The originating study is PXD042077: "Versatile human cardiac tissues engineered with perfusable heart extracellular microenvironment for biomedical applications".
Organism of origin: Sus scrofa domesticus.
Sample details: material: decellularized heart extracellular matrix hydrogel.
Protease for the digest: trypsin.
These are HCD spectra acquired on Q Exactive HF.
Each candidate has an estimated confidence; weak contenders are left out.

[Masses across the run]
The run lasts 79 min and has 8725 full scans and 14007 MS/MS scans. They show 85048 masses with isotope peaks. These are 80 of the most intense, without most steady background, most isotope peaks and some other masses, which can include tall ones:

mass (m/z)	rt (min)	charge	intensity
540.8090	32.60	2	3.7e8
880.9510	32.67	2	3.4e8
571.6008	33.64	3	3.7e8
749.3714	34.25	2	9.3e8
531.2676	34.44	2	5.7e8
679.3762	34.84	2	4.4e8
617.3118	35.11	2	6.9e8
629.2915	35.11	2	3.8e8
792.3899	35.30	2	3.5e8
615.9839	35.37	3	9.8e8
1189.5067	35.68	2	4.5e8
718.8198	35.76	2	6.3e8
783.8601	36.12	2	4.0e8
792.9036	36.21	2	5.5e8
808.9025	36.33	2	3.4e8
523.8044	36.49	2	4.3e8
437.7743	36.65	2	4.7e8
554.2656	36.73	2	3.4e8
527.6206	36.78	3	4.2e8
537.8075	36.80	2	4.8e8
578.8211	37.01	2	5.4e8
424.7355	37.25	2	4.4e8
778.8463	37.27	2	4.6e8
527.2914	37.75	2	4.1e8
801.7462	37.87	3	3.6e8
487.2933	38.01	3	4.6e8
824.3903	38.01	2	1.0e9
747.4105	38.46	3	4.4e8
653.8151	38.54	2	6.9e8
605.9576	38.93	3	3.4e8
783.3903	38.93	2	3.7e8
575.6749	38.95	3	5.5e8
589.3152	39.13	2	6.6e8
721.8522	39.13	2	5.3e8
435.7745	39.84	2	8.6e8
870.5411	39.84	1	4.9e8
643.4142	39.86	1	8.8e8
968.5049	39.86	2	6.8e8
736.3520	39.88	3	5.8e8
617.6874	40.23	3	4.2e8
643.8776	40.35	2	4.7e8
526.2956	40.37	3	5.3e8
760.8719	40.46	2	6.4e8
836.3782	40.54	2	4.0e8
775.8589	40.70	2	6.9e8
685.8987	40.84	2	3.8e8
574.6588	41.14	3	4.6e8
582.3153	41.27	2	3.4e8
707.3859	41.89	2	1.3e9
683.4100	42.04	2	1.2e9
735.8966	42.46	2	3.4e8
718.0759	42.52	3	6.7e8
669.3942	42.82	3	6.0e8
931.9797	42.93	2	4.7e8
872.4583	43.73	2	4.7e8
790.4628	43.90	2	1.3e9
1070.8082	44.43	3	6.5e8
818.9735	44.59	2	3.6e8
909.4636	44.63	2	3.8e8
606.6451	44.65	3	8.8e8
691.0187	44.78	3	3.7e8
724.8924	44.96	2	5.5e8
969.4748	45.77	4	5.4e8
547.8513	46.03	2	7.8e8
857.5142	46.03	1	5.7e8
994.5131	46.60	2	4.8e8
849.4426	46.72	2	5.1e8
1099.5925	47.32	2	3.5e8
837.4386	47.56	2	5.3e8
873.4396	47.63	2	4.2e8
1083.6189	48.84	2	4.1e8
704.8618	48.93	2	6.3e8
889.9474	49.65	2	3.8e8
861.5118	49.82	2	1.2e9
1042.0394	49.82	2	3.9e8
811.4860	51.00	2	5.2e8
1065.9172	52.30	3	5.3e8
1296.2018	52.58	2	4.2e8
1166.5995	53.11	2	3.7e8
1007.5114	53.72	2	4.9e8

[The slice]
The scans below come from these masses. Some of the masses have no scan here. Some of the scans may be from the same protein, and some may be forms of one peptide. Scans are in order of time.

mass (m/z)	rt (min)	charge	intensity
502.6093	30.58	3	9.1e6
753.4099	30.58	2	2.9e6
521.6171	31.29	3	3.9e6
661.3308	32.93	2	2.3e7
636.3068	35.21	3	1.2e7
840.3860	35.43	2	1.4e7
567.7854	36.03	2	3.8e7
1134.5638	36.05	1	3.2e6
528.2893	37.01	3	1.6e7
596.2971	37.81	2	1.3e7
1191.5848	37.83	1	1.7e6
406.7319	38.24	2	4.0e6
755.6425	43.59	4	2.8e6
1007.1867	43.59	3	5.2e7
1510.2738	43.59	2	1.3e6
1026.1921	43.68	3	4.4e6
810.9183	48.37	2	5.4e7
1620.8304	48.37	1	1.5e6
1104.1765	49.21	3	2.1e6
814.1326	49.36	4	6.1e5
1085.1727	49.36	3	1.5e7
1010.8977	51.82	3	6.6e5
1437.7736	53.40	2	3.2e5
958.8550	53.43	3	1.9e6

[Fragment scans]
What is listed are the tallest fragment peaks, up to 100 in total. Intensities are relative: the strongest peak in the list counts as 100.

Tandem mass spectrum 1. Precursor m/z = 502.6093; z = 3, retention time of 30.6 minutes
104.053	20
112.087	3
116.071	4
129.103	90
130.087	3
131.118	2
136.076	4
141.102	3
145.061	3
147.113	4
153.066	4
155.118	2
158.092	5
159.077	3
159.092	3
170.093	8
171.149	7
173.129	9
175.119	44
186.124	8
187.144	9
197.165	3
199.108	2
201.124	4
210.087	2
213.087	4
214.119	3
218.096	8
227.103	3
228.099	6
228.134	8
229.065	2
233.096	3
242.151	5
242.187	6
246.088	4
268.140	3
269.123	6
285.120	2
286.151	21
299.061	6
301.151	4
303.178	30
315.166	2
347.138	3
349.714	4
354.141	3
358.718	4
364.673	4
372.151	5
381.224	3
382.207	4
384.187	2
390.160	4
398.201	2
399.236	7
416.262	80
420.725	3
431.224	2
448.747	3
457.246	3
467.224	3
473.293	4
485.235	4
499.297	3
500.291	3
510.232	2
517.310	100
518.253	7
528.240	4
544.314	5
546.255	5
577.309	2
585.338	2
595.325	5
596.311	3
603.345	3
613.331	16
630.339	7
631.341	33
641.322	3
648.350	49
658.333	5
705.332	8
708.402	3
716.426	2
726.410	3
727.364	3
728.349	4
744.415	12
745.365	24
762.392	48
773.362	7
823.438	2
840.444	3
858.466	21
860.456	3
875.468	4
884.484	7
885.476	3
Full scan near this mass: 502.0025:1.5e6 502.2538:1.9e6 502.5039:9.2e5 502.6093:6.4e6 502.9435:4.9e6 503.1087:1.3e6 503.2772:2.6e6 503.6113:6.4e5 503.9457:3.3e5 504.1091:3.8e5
Proposed peptide: IKGSTGSLNMTLQR - 95%
Protein: a variant or close relative of PDZ and LIM domain 5 (PDLIM5, A0A8D1KNL1)
Identified fragments: 104.053 = imm(M), 112.087 = imm(R-NH3), 141.102 = b3-H2O(2+), 145.061 = internal-GS, 158.092 = y1-NH3, 159.077 = internal-TG, 173.129 = internal-SL-CO, 175.119 = y1, 186.124 = internal-KG, 201.124 = internal-SL, 228.134 = internal-LN, 233.096 = internal-MT, 242.151 = internal-LQ, 242.187 = b2, 286.151 = y2-NH3, 303.178 = y2, 315.166 = internal-SLN, 347.138 = internal-NMT, 399.236 = y3-NH3, 416.262 = y3, 499.297 = y4-H2O, 517.310 = y4, 544.314 = b6, 603.345 = a7, 613.331 = b7-H2O, 630.339 = y5-H2O, 631.341 = b7, 648.350 = y5, 726.410 = b8-H2O, 745.365 = y6-NH3, 762.392 = y6, 858.466 = b9

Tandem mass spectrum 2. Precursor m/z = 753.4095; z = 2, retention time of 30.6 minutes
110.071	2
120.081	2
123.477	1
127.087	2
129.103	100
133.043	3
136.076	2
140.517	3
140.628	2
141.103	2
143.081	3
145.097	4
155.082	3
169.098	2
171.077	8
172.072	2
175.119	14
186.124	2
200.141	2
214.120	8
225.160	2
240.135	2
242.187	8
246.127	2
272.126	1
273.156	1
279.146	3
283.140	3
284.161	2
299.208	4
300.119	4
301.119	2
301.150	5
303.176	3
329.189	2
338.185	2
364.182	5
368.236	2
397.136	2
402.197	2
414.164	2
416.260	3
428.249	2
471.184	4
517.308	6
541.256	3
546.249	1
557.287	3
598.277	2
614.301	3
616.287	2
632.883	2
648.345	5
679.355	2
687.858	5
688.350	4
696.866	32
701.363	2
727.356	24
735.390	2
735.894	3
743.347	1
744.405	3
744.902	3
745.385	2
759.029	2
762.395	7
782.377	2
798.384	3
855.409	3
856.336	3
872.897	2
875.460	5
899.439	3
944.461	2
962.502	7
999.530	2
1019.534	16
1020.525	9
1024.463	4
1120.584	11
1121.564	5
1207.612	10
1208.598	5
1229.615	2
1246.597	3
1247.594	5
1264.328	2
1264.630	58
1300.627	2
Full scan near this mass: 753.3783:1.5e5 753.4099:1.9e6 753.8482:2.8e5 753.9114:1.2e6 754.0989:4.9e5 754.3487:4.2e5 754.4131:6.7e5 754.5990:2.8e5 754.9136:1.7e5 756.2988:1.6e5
Same neutral mass as scan 1, in a different charge state and at about the same time. Recurring here: that scan's b2, y1, y2, y3, y4, y5 and y6.
Proposed peptide: IKGSTGSLNMTLQR - 99%
Protein: a variant or close relative of PDZ and LIM domain 5 (PDLIM5, A0A8D1KNL1)
Identified fragments: 175.119 = y1, 186.124 = internal-KG, 225.160 = b2-NH3, 242.187 = b2, 273.156 = internal-KGS, 299.208 = b3, 303.176 = y2, 368.236 = b4-H2O, 416.260 = y3, 517.308 = y4, 648.345 = y5, 687.858 = y13-H2O(2+), 688.350 = y13-NH3(2+), 696.866 = y13(2+), 744.405 = prec-H2O(2+), 744.902 = prec-NH3(2+), 762.395 = y6, 875.460 = y7, 962.502 = y8, 1019.534 = y9, 1120.584 = y10, 1207.612 = y11, 1246.597 = y12-H2O, 1247.594 = y12-NH3, 1264.630 = y12

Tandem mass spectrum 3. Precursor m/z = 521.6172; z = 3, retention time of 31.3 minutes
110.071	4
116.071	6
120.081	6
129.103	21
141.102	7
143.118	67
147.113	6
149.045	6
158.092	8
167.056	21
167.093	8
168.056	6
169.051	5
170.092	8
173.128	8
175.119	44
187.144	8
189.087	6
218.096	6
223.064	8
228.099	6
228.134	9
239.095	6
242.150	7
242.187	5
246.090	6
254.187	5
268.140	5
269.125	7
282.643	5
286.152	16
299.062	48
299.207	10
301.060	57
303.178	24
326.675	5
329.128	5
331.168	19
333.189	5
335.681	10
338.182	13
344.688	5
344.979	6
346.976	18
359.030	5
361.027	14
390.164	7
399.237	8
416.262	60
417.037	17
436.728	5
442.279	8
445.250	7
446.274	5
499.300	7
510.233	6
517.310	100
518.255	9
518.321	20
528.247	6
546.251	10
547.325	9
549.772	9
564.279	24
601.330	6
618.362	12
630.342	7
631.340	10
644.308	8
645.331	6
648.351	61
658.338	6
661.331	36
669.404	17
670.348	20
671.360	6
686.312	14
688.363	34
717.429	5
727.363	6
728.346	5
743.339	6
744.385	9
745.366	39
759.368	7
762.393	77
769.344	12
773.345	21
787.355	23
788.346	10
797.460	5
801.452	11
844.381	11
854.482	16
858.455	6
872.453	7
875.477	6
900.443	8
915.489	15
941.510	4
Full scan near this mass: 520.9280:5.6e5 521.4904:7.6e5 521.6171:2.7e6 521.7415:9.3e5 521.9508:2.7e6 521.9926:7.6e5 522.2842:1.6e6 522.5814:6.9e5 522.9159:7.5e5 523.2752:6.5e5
Proposed peptide: no reliable match

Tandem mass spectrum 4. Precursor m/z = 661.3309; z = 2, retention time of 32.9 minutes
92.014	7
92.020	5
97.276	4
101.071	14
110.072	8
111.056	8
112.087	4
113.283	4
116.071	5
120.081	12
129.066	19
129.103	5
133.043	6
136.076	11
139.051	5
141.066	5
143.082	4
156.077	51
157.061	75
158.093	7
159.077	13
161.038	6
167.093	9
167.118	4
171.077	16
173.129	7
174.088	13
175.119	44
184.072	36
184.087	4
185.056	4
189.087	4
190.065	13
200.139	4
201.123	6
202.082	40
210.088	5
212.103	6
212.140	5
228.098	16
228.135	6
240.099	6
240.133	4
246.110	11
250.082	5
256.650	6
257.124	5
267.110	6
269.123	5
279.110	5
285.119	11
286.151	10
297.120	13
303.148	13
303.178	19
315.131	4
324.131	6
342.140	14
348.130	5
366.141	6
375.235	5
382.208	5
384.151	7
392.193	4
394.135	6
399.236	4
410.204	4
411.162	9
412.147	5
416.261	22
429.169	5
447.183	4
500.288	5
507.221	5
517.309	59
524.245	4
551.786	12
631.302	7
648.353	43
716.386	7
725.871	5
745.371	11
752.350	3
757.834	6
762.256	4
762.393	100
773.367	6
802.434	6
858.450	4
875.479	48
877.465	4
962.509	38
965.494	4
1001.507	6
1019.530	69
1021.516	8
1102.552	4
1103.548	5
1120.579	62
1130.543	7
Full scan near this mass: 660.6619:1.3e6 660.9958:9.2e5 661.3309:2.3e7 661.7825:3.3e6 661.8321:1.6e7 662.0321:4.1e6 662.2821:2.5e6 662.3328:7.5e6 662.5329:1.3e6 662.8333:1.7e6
Proposed peptide: not identified

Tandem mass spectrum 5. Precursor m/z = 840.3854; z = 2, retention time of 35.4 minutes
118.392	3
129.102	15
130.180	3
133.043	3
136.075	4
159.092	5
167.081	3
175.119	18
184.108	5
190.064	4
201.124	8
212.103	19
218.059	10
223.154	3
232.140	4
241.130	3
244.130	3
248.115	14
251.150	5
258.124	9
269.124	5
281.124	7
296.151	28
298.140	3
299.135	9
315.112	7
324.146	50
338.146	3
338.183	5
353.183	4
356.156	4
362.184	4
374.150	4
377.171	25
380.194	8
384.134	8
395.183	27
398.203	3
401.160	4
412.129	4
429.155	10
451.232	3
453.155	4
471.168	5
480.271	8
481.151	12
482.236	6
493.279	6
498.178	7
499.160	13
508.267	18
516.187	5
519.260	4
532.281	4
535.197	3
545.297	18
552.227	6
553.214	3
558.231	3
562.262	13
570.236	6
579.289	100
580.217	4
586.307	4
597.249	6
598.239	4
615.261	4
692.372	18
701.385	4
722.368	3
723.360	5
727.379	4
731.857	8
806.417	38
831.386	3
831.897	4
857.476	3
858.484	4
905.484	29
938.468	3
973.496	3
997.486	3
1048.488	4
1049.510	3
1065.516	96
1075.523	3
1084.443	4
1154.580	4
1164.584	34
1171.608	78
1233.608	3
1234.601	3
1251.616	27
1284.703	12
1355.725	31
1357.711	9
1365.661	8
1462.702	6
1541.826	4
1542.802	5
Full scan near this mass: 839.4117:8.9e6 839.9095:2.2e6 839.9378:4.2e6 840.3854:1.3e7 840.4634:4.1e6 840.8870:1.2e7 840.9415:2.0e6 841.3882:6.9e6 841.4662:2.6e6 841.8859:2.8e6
Proposed peptide: C[+57.0215]GPNSVC[+57.0215]VNLPGSYR - 99%
Protein: Nidogen-2 (NID2, A0A8D0Y467)
Identified fragments: 133.043 = a1, 136.075 = imm(Y), 175.119 = y1, 184.108 = internal-PN-CO, 190.064 = a2, 212.103 = internal-PN, 218.059 = b2, 269.124 = internal-GPN, 281.124 = internal-PNS-H2O, 299.135 = internal-PNS, 315.112 = b3, 338.183 = y2, 356.156 = internal-GPNS, 374.150 = internal-C[+57.0215]VN, 398.203 = internal-PNSV, 401.160 = a4, 412.129 = b4-NH3, 429.155 = b4, 482.236 = y4, 498.178 = b5-H2O, 499.160 = b5-NH3, 516.187 = b5, 558.231 = internal-PNSVC[+57.0215], 562.262 = y5-NH3, 579.289 = y5, 597.249 = b6-H2O, 615.261 = b6, 692.372 = y6, 731.857 = y13(2+), 806.417 = y7, 831.386 = prec-H2O(2+), 905.484 = y8, 1048.488 = y9-NH3, 1065.516 = y9, 1164.584 = y10, 1233.608 = y11-H2O, 1234.601 = y11-H2O iso1, 1251.616 = y11, 1365.661 = y12, 1462.702 = y13

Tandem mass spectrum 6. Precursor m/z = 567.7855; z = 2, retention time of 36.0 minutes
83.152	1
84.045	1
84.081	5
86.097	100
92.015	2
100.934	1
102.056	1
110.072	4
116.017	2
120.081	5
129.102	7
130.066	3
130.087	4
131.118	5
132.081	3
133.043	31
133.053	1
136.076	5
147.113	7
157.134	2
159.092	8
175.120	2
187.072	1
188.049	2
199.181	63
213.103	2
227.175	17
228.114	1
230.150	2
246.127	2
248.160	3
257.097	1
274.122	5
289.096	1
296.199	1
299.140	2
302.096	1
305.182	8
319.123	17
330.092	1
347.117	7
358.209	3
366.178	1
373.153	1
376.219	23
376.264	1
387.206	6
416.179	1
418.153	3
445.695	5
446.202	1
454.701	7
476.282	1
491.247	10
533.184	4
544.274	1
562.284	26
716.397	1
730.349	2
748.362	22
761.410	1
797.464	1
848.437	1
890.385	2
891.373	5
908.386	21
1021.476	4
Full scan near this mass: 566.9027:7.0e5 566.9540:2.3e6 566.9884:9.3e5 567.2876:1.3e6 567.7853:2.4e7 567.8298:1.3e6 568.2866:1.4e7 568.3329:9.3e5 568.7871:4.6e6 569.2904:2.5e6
Proposed peptide: LLC[+57.0215]WADAGTK - 99%
Protein: Nidogen-2 (NID2, A0A8D0Y467)
Identified fragments: 84.081 = imm(K-NH3), 86.097 = imm(L/I), 129.102 = y1-H2O, 130.087 = y1-NH3, 133.043 = imm(C(cam)), 147.113 = y1, 159.092 = imm(W), 187.072 = internal-AD, 199.181 = a2, 227.175 = b2, 230.150 = y2-H2O, 246.127 = y5(2+), 248.160 = y2, 274.122 = internal-LC[+57.0215], 305.182 = y3, 319.123 = internal-C[+57.0215]W-CO, 347.117 = internal-C[+57.0215]W, 358.209 = y4-H2O, 373.153 = internal-WAD, 376.219 = y4, 387.206 = b3, 418.153 = internal-C[+57.0215]WA, 445.695 = y8-H2O(2+), 454.701 = y8(2+), 491.247 = y5, 533.184 = internal-C[+57.0215]WAD, 544.274 = y6-H2O, 562.284 = y6, 730.349 = y7-H2O, 748.362 = y7, 890.385 = y8-H2O, 891.373 = y8-NH3, 908.386 = y8, 1021.476 = y9

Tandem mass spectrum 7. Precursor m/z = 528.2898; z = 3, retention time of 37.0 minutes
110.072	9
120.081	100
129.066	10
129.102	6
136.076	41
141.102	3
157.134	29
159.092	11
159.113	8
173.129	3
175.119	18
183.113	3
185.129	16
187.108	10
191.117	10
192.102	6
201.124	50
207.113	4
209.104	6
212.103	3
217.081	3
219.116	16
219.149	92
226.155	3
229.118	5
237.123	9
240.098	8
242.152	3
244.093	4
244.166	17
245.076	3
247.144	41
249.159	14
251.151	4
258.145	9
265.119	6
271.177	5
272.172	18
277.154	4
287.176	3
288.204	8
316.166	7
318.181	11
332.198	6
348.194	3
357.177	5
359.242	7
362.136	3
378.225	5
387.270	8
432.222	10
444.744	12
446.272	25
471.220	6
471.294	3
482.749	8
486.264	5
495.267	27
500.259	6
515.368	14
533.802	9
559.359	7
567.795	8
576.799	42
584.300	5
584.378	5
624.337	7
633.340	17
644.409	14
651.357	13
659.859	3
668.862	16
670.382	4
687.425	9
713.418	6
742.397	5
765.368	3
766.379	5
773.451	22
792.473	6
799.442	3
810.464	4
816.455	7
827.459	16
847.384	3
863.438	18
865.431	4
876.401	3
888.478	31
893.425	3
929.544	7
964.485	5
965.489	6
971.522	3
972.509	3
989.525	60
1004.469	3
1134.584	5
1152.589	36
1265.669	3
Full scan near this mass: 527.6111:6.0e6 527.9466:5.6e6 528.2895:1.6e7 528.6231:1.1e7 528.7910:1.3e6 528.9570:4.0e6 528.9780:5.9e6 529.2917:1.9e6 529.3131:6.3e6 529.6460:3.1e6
Proposed peptide: VFALYTDEEKVLR - 99%
Protein: Nidogen-2 (NID2, A0A8D0Y467)
Identified fragments: 120.081 = imm(F), 136.076 = imm(Y), 157.134 = internal-AL-CO, 175.119 = y1, 185.129 = internal-AL, 217.081 = internal-TD, 219.149 = a2, 237.123 = internal-YT-CO, 245.076 = internal-DE, 247.144 = b2, 249.159 = internal-LY-CO, 258.145 = internal-EK, 265.119 = internal-YT, 271.177 = y2-NH3, 277.154 = internal-LY, 288.204 = y2, 318.181 = b3, 332.198 = internal-FAL, 348.194 = internal-ALY, 378.225 = y6-H2O(2+), 387.270 = y3, 444.744 = y7(2+), 486.264 = y8-H2O(2+), 495.267 = y8(2+), 515.368 = y4, 567.795 = y9-H2O(2+), 576.799 = y9(2+), 624.337 = y10-H2O(2+), 633.340 = y10(2+), 644.409 = y5, 659.859 = y11-H2O(2+), 668.862 = y11(2+), 742.397 = y12(2+), 773.451 = y6, 888.478 = y7, 971.522 = y8-H2O, 972.509 = y8-NH3, 989.525 = y8, 1134.584 = y9-H2O, 1152.589 = y9, 1265.669 = y10

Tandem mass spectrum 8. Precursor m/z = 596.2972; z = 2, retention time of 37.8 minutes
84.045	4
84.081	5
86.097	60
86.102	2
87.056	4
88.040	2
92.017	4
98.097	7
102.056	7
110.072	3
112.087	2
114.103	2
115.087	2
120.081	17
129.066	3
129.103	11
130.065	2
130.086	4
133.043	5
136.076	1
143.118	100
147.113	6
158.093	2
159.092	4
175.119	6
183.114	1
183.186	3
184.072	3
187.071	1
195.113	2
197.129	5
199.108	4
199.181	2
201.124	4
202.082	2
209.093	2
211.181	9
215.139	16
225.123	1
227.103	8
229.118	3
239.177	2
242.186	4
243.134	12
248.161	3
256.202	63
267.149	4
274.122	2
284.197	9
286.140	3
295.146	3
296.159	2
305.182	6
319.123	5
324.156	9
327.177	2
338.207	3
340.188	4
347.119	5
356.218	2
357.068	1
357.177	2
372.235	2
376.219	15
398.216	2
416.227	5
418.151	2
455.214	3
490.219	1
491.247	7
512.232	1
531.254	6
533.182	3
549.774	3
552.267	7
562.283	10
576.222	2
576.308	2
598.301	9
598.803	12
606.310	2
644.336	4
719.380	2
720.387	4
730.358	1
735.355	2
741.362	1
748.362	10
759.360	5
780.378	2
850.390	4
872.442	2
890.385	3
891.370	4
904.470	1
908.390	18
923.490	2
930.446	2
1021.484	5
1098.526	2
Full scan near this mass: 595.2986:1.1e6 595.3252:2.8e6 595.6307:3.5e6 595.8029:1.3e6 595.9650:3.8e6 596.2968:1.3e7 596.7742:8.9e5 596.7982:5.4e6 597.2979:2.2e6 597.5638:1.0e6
Relative to scan 6, this peptide measures about 57.02 Da heavier. The peaks in common include that scan's y2, y3, y4, y5, y6, y7, y8 and y9. Shifted by that mass: scan 6's b2 to 284.197.
Proposed peptide: [+57.0215]-LLC[+57.0215]WADAGTK - 85%; or none of these - 15%
Protein: Nidogen-2 (NID2, A0A8D0Y467)
Identified fragments: 84.081 = imm(K-NH3), 86.097 = imm(L/I), 88.040 = imm(D), 129.066 = internal-AG, 129.103 = y1-H2O, 130.086 = y1-NH3, 133.043 = imm(C(cam)), 143.118 = a1, 147.113 = y1, 159.092 = imm(W), 187.071 = internal-AD, 248.161 = y2, 256.202 = a2, 274.122 = internal-LC[+57.0215], 284.197 = b2, 305.182 = y3, 319.123 = internal-C[+57.0215]W-CO, 347.119 = internal-C[+57.0215]W, 376.219 = y4, 418.151 = internal-C[+57.0215]WA, 491.247 = y5, 533.182 = internal-C[+57.0215]WAD, 562.283 = y6, 730.358 = y7-H2O, 748.362 = y7, 890.385 = y8-H2O, 891.370 = y8-NH3, 908.390 = y8, 1021.484 = y9

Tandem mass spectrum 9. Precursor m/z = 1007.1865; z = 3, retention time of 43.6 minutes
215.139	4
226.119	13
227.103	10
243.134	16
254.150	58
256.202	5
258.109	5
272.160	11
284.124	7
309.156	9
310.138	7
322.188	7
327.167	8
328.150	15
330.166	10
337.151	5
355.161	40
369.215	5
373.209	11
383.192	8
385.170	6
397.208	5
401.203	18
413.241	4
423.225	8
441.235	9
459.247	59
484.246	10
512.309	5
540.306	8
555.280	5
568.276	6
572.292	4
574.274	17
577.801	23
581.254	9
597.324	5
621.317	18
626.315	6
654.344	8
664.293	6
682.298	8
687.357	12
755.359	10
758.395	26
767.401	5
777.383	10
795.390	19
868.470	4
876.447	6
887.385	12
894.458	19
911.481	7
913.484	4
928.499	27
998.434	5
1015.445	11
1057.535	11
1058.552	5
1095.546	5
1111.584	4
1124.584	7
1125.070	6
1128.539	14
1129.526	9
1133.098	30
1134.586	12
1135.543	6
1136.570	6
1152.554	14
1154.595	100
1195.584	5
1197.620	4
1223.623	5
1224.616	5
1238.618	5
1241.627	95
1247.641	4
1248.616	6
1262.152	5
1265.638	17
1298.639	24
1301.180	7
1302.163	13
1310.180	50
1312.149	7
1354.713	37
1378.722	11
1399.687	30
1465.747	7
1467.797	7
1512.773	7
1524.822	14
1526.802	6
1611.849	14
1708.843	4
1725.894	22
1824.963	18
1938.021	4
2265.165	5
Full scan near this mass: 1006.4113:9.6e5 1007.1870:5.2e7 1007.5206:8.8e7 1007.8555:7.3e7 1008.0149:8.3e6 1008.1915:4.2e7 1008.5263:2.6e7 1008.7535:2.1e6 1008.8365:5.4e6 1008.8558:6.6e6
Proposed peptide: ASLEPGAEPETIVNSGLISPEGLAIDHFR - 99%
Protein: Nidogen-2 (NID2, A0A8D0Y467)
Identified fragments: 215.139 = internal-TI, 226.119 = internal-PGA, 227.103 = internal-EP, 243.134 = internal-LE, 254.150 = b3-H2O, 258.109 = internal-GAE, 272.160 = b3, 284.124 = internal-EPG, 310.138 = internal-PET-H2O, 322.188 = y2, 328.150 = internal-PET, 330.166 = internal-SLE, 355.161 = internal-EPGA, 373.209 = a4, 383.192 = b4-H2O, 397.208 = internal-LEPG, 401.203 = b4, 413.241 = internal-LAID, 441.235 = y3-H2O, 459.247 = y3, 540.306 = internal-PETIV, 555.280 = b6, 574.274 = y4, 577.801 = y10(2+), 581.254 = internal-PGAEPE, 621.317 = y11(2+), 626.315 = b7, 654.344 = internal-PETIVN, 687.357 = y5, 755.359 = b8, 758.395 = y6, 911.481 = y8-NH3, 928.499 = y8, 1057.535 = y9, 1124.584 = y21-NH3(2+), 1133.098 = y21(2+), 1154.595 = y10, 1195.584 = b12, 1197.620 = y22(2+), 1223.623 = y11-H2O, 1224.616 = y11-H2O iso1, 1241.627 = y11, 1301.180 = y25-H2O(2+), 1310.180 = y25(2+), 1354.713 = y12, 1465.747 = y28-H2O(2+), 1467.797 = y13, 1524.822 = y14, 1611.849 = y15, 1725.894 = y16, 1824.963 = y17

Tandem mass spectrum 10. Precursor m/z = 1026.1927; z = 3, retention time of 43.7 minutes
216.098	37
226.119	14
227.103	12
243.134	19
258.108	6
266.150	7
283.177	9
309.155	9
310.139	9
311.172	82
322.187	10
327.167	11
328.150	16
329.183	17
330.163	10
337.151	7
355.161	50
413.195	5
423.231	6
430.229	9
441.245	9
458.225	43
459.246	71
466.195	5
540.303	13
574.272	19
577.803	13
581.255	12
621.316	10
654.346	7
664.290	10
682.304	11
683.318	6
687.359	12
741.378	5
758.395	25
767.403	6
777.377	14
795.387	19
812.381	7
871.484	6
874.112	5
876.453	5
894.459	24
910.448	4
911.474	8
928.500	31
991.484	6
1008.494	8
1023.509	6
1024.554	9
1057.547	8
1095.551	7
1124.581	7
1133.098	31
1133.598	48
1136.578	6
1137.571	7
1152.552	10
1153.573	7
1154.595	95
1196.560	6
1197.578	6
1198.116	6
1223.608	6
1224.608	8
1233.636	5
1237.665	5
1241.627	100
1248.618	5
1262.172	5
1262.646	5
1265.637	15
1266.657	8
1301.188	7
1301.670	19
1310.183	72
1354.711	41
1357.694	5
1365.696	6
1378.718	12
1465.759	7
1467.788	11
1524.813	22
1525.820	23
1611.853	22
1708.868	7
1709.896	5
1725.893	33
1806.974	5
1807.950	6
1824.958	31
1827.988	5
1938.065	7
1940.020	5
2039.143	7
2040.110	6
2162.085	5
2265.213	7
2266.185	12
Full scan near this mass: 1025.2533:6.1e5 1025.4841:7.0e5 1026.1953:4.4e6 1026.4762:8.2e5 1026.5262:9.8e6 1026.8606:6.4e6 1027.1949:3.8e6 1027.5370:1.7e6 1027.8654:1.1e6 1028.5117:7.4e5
Against scan 9, the neutral mass is about 57.02 Da heavier. Shared peaks include scan 9's y12, y13, y14, y15, y16, y17, y21(2+) and y25(2+). Moved by the same mass: that scan's b3 to 329.183, b4 to 458.225, b8 to 812.381.
Proposed peptide: [+57.0215]-ASLEPGAEPETIVNSGLISPEGLAIDHFR - 75%; or none of these - 25%
Protein: Nidogen-2 (NID2, A0A8D0Y467), if the peptide is right
Identified fragments: 216.098 = b2, 226.119 = internal-PGA, 227.103 = internal-EP, 243.134 = internal-LE, 258.108 = internal-GAE, 310.139 = internal-PET-H2O, 311.172 = b3-H2O, 322.187 = y2, 328.150 = internal-PET, 329.183 = b3, 355.161 = internal-EPGA, 430.229 = a4, 458.225 = b4, 459.246 = y3, 540.303 = internal-PETIV, 574.272 = y4, 577.803 = y10(2+), 581.255 = internal-PGAEPE, 621.316 = y11(2+), 654.346 = internal-PETIVN, 687.359 = y5, 741.378 = y6-NH3, 758.395 = y6, 812.381 = b8, 871.484 = y7, 911.474 = y8-NH3, 928.500 = y8, 1057.547 = y9, 1124.581 = y21-NH3(2+), 1133.098 = y21(2+), 1133.598 = y21(2+) iso1, 1136.578 = y10-H2O, 1137.571 = y10-NH3, 1154.595 = y10, 1223.608 = y11-H2O, 1224.608 = y11-NH3, 1241.627 = y11, 1301.670 = y25-NH3(2+), 1310.183 = y25(2+), 1354.711 = y12, 1365.696 = y26-H2O(2+), 1465.759 = y28-H2O(2+), 1467.788 = y13, 1524.813 = y14, 1525.820 = y14 iso1, 1611.853 = y15, 1708.868 = y16-NH3, 1725.893 = y16, 1807.950 = y17-NH3, 1824.958 = y17, 1938.065 = y18, 2265.213 = y21

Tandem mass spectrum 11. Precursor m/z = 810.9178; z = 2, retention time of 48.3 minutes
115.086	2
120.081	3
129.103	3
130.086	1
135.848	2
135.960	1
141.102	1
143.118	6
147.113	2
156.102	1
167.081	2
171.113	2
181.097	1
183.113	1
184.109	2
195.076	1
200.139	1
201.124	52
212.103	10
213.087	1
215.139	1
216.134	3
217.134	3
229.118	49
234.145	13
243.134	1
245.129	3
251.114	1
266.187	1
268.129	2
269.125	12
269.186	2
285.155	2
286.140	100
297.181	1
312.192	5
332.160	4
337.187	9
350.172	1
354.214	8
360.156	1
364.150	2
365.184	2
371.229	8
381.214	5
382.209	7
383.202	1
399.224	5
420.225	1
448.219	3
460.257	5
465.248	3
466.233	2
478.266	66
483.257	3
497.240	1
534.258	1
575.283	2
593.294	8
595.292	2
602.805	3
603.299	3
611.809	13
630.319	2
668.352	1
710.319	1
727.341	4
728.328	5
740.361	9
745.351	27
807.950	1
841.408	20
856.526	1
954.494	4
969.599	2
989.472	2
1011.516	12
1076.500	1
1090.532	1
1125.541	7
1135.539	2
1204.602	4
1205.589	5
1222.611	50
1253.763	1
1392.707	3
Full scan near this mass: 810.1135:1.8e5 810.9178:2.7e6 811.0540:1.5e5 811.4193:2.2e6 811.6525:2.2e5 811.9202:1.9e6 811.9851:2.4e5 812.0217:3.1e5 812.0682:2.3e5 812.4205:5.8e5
Proposed peptide: DIGLPNGLTFDPFSK - 99%
Protein: Nidogen-2 (NID2, A0A8D0Y467)
Identified fragments: 120.081 = imm(F), 129.103 = y1-H2O, 130.086 = y1-NH3, 143.118 = internal-IG-CO, 147.113 = y1, 171.113 = internal-IG, 184.109 = internal-PN-CO, 201.124 = a2, 212.103 = internal-PN, 213.087 = internal-DP, 215.139 = internal-LT, 216.134 = y2-H2O, 217.134 = internal-PF-CO, 229.118 = b2, 234.145 = y2, 245.129 = internal-PF, 268.129 = b3-H2O, 269.125 = internal-PNG, 285.155 = internal-NGL, 286.140 = b3, 332.160 = internal-PFS, 360.156 = internal-FDP, 364.150 = internal-TFD, 371.229 = a4, 381.214 = y3, 382.209 = internal-GLPN, 399.224 = b4, 460.257 = y4-H2O, 478.266 = y4, 483.257 = internal-PNGLT, 575.283 = y5-H2O, 593.294 = y5, 602.805 = y11-H2O(2+), 603.299 = y11-NH3(2+), 611.809 = y11(2+), 668.352 = y12(2+), 740.361 = y6, 841.408 = y7, 954.494 = y8, 1011.516 = y9, 1204.602 = y11-H2O, 1205.589 = y11-NH3, 1222.611 = y11, 1392.707 = y13

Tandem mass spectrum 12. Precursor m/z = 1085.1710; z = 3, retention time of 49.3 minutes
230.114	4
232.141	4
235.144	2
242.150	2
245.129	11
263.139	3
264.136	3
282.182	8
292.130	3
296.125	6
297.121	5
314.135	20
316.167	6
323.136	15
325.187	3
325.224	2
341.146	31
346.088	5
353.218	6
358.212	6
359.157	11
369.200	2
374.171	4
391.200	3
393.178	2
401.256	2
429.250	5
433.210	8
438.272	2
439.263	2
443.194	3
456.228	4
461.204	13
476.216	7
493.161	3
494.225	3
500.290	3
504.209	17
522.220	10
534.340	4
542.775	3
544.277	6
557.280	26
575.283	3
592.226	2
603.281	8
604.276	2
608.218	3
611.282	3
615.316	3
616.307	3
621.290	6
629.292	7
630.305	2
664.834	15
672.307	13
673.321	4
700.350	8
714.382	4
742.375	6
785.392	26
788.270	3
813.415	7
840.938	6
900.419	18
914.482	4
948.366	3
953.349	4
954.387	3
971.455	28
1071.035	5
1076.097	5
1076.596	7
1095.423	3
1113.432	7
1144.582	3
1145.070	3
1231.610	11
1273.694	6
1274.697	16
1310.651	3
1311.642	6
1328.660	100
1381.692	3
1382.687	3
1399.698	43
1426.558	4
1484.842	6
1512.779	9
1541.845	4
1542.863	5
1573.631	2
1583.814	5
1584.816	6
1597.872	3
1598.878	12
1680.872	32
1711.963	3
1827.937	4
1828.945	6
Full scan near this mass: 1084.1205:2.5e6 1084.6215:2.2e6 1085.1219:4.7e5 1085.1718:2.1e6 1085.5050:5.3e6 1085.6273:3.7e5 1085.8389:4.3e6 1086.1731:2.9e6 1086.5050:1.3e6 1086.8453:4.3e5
Proposed peptide: ETQYVDDDFPTDFPAIAPFLADIDTSHGR - 99%
Protein: Nidogen-2 (NID2, A0A8D0Y467)
Identified fragments: 230.114 = internal-TQ, 232.141 = y2, 235.144 = internal-YV-CO, 245.129 = internal-FP, 263.139 = internal-YV, 264.136 = internal-QY-CO, 282.182 = internal-PAI, 292.130 = internal-QY, 296.125 = internal-PTD-H2O, 314.135 = internal-PTD, 316.167 = internal-FPA, 341.146 = b3-H2O, 346.088 = internal-DDD, 353.218 = internal-PAIA, 358.212 = internal-PFL, 359.157 = b3, 369.200 = y3, 391.200 = internal-QYV, 393.178 = internal-TQY, 429.250 = internal-FPAI, 456.228 = y4, 461.204 = internal-DFPT, 493.161 = internal-DDDF, 494.225 = a4, 504.209 = b4-H2O, 522.220 = b4, 542.775 = y10(2+), 544.277 = internal-PFLAD, 557.280 = y5, 603.281 = b5-H2O, 616.307 = y11(2+), 621.290 = b5, 629.292 = internal-PTDFPA, 664.834 = y12(2+), 672.307 = y6, 700.350 = y13(2+), 785.392 = y7, 840.938 = y16(2+), 900.419 = y8, 914.482 = y17(2+), 948.366 = b8-H2O, 971.455 = y9, 1071.035 = y20(2+), 1095.423 = b9-H2O, 1113.432 = b9, 1144.582 = y21(2+), 1231.610 = y11, 1310.651 = y12-H2O, 1311.642 = y12-NH3, 1328.660 = y12, 1381.692 = y13-H2O, 1382.687 = y13-H2O iso1, 1399.698 = y13, 1426.558 = b12, 1512.779 = y14, 1573.631 = b13, 1583.814 = y15, 1584.816 = y15 iso1, 1680.872 = y16, 1827.937 = y17, 1828.945 = y17 iso1

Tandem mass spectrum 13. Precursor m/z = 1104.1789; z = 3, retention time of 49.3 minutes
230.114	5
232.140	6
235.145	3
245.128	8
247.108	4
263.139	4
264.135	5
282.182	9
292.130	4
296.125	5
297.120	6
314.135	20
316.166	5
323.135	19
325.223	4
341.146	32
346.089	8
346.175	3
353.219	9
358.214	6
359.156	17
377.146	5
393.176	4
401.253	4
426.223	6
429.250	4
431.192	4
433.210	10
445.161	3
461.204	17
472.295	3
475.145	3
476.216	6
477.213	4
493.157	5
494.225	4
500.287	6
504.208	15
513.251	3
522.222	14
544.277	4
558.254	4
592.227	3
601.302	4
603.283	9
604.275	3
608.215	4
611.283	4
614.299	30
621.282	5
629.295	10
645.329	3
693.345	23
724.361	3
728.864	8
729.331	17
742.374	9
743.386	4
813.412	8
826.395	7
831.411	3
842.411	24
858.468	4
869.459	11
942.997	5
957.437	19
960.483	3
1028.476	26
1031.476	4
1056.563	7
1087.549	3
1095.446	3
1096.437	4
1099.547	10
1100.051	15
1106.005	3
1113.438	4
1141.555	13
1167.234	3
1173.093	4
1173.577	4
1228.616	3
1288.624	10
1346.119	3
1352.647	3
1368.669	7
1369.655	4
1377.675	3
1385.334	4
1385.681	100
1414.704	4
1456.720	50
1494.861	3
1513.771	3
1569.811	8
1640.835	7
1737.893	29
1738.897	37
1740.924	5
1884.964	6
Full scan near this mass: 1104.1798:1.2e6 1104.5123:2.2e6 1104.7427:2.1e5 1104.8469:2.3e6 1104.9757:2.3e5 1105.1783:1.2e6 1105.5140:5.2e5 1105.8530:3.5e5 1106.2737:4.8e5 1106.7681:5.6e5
Against scan 12, the neutral mass is about 57.02 Da heavier. Recurring here: that scan's b3, b4, b5, b9 and y2. Shifted by that mass: scan 12's y3 to 426.223, y4 to 513.251, y5 to 614.299, y6 to 729.331, y7 to 842.411.
Proposed peptide: ETQYVDDDFPTDFPAIAPFLADIDTSH[+57.0215]GR - 70%; or none of these - 30%
Protein: Nidogen-2 (NID2, A0A8D0Y467), if the peptide is right
Identified fragments: 230.114 = internal-TQ, 232.140 = y2, 235.145 = internal-YV-CO, 245.128 = internal-FP, 263.139 = internal-YV, 264.135 = internal-QY-CO, 282.182 = internal-PAI, 292.130 = internal-QY, 296.125 = internal-PTD-H2O, 314.135 = internal-PTD, 316.166 = internal-FPA, 341.146 = b3-H2O, 346.089 = internal-DDD, 346.175 = internal-FPT, 353.219 = internal-PAIA, 358.214 = internal-PFL, 359.156 = b3, 393.176 = internal-TQY, 426.223 = y3, 429.250 = internal-FPAI, 431.192 = internal-DFPA, 461.204 = internal-DFPT, 493.157 = internal-DDDF, 494.225 = a4, 504.208 = b4-H2O, 513.251 = y4, 522.222 = b4, 544.277 = internal-PFLAD, 558.254 = internal-PTDFP, 603.283 = b5-H2O, 614.299 = y5, 621.282 = b5, 629.295 = internal-PTDFPA, 693.345 = y12(2+), 728.864 = y13(2+), 729.331 = y6, 842.411 = y7, 869.459 = y16(2+), 942.997 = y17(2+), 957.437 = y8, 1028.476 = y9, 1099.547 = y20(2+), 1100.051 = y20(2+) iso1, 1113.438 = b9, 1141.555 = y10, 1173.093 = y21(2+), 1288.624 = y11, 1368.669 = y12-NH3, 1385.681 = y12, 1456.720 = y13, 1569.811 = y14, 1640.835 = y15, 1737.893 = y16, 1738.897 = y16 iso1, 1884.964 = y17

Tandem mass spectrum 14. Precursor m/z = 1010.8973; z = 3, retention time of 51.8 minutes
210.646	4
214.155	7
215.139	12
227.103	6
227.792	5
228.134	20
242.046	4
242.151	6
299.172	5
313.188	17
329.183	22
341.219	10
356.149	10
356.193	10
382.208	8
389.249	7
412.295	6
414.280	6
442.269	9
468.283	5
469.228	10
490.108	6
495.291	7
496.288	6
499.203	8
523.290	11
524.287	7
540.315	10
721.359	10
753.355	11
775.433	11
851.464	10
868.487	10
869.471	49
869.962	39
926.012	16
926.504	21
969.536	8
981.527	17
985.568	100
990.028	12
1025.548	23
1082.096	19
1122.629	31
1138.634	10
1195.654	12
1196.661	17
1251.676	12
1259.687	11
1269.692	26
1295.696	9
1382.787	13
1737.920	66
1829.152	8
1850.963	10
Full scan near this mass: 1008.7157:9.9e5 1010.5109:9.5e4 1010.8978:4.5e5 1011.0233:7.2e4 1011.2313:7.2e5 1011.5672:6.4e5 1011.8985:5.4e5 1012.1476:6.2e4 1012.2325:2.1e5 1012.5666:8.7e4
Proposed peptide: TLNLAQNLLAQLPEELFHPLGSLETLR - 99%
Protein: Carboxypeptidase N subunit 2 (A0A8D1JXA9)
Identified fragments: 214.155 = internal-QL-CO, 215.139 = b2, 227.103 = internal-PE, 228.134 = internal-LN, 242.151 = internal-QL, 299.172 = internal-NLA, 313.188 = internal-LAQ, 329.183 = b3, 341.219 = internal-LNL, 356.193 = internal-QNL, 389.249 = y3, 442.269 = b4, 468.283 = internal-PLGSL, 469.228 = internal-LPEE, 495.291 = b5-H2O, 753.355 = internal-PEELFH, 775.433 = y7, 851.464 = b8-NH3, 868.487 = b8, 869.471 = y15(2+), 926.012 = y16(2+), 981.527 = y17-NH3(2+), 985.568 = y9, 990.028 = y17(2+), 1025.548 = y18(2+), 1082.096 = y19(2+), 1122.629 = y10, 1138.634 = y20(2+), 1195.654 = y21(2+), 1251.676 = y11-H2O, 1259.687 = y22(2+), 1269.692 = y11, 1382.787 = y12, 1737.920 = y15

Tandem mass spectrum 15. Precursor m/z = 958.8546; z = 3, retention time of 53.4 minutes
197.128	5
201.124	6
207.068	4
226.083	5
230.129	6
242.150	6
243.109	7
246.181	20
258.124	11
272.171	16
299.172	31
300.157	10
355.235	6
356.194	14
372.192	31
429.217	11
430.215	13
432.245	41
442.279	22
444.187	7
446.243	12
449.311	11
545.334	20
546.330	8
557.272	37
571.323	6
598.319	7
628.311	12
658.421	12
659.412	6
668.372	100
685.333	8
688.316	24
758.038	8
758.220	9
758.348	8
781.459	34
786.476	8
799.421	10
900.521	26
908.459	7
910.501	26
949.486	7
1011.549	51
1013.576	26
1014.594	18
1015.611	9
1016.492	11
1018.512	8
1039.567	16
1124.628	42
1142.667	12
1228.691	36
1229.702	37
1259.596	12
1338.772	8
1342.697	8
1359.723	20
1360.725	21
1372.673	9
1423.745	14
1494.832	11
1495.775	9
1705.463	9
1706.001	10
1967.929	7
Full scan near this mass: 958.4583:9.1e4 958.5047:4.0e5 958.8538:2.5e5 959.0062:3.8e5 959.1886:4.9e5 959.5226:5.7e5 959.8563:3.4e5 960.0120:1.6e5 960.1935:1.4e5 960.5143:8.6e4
Proposed peptide: AWADLAGLQLLDIAGNQLTEIPEGLPR - 99%
Protein: Podocan (PODN, A0A8D1Y9A2)
Identified fragments: 230.129 = a2, 242.150 = internal-LAG, 243.109 = internal-AGN, 258.124 = b2, 272.171 = y2, 299.172 = internal-GLQ, 300.157 = internal-ADL, 355.235 = internal-LQL, 356.194 = internal-NQL, 442.279 = y4, 444.187 = b4, 557.272 = b5, 571.323 = y5, 628.311 = b6, 668.372 = y6, 685.333 = b7, 781.459 = y7, 908.459 = b9-H2O, 910.501 = y8, 1011.549 = y9, 1039.567 = b10, 1124.628 = y10, 1423.745 = y13

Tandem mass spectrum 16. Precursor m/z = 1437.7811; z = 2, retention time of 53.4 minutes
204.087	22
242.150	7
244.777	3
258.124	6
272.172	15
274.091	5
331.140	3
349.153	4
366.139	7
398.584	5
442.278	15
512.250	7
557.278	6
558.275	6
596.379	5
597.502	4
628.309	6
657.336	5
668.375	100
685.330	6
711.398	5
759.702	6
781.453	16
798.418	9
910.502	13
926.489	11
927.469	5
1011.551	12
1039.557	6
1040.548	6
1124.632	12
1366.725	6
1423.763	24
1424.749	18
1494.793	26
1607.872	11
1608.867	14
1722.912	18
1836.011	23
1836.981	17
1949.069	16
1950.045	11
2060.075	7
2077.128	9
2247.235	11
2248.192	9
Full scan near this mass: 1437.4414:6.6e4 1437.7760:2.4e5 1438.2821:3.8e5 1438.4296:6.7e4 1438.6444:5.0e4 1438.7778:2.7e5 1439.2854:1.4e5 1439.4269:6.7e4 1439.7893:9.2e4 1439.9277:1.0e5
The same neutral mass as scan 15, in a different charge state and at about the same time. Shared peaks include that scan's y2, y4, y6, y7, y8, y9, y10 and y13.
Proposed peptide: AWADLAGLQLLDIAGNQLTEIPEGLPR - 99%
Protein: Podocan (PODN, A0A8D1Y9A2)
Identified fragments: 242.150 = internal-LQ, 258.124 = b2, 272.172 = y2, 442.278 = y4, 557.278 = b5, 628.309 = b6, 657.336 = a7, 668.375 = y6, 685.330 = b7, 781.453 = y7, 798.418 = b8, 910.502 = y8, 1011.551 = y9, 1039.557 = b10, 1124.632 = y10, 1366.725 = y12, 1423.763 = y13, 1494.793 = y14, 1607.872 = y15, 1608.867 = y15 iso1, 1722.912 = y16, 1836.011 = y17, 1949.069 = y18, 2077.128 = y19, 2247.235 = y21

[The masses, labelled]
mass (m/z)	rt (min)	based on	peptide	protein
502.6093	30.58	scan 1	IKGSTGSLNMTLQR	a variant or close relative of PDLIM5
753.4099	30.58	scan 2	IKGSTGSLNMTLQR	a variant or close relative of PDLIM5
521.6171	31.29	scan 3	unknown	-
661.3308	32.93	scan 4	unknown	-
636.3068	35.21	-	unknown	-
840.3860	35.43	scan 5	C[+57.0215]GPNSVC[+57.0215]VNLPGSYR	NID2
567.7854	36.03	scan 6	LLC[+57.0215]WADAGTK	NID2
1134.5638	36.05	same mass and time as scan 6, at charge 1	LLC[+57.0215]WADAGTK	NID2
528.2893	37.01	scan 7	VFALYTDEEKVLR	NID2
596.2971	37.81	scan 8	[+57.0215]-LLC[+57.0215]WADAGTK	NID2
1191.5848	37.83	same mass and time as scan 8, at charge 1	[+57.0215]-LLC[+57.0215]WADAGTK	NID2
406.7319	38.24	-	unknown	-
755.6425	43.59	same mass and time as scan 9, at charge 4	ASLEPGAEPETIVNSGLISPEGLAIDHFR	NID2
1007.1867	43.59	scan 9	ASLEPGAEPETIVNSGLISPEGLAIDHFR	NID2
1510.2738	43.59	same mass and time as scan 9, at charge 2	ASLEPGAEPETIVNSGLISPEGLAIDHFR	NID2
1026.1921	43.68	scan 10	[+57.0215]-ASLEPGAEPETIVNSGLISPEGLAIDHFR (uncertain)	NID2, if the peptide is right
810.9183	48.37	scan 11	DIGLPNGLTFDPFSK	NID2
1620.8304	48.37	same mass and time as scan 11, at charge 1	DIGLPNGLTFDPFSK	NID2
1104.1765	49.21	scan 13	ETQYVDDDFPTDFPAIAPFLADIDTSH[+57.0215]GR (uncertain)	NID2, if the peptide is right
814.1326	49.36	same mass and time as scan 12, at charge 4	ETQYVDDDFPTDFPAIAPFLADIDTSHGR	NID2
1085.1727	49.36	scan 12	ETQYVDDDFPTDFPAIAPFLADIDTSHGR	NID2
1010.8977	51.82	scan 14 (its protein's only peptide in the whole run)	TLNLAQNLLAQLPEELFHPLGSLETLR	Carboxypeptidase N subunit 2 (A0A8D1JXA9) (rests on one peptide)
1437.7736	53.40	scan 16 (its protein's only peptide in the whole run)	AWADLAGLQLLDIAGNQLTEIPEGLPR	PODN (rests on one peptide)
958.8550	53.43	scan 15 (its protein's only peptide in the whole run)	AWADLAGLQLLDIAGNQLTEIPEGLPR	PODN (rests on one peptide)

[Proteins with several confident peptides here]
- Scans 5, 6, 7, 8, 9, 11 and 12: 6 peptides of Nidogen-2 (NID2, A0A8D0Y467). These scans cover residues 89-117, 746-758, 829-843, 1185-1213 and 1288-1312 of its 1391 residues. Scans 10 and 13 may belong here too.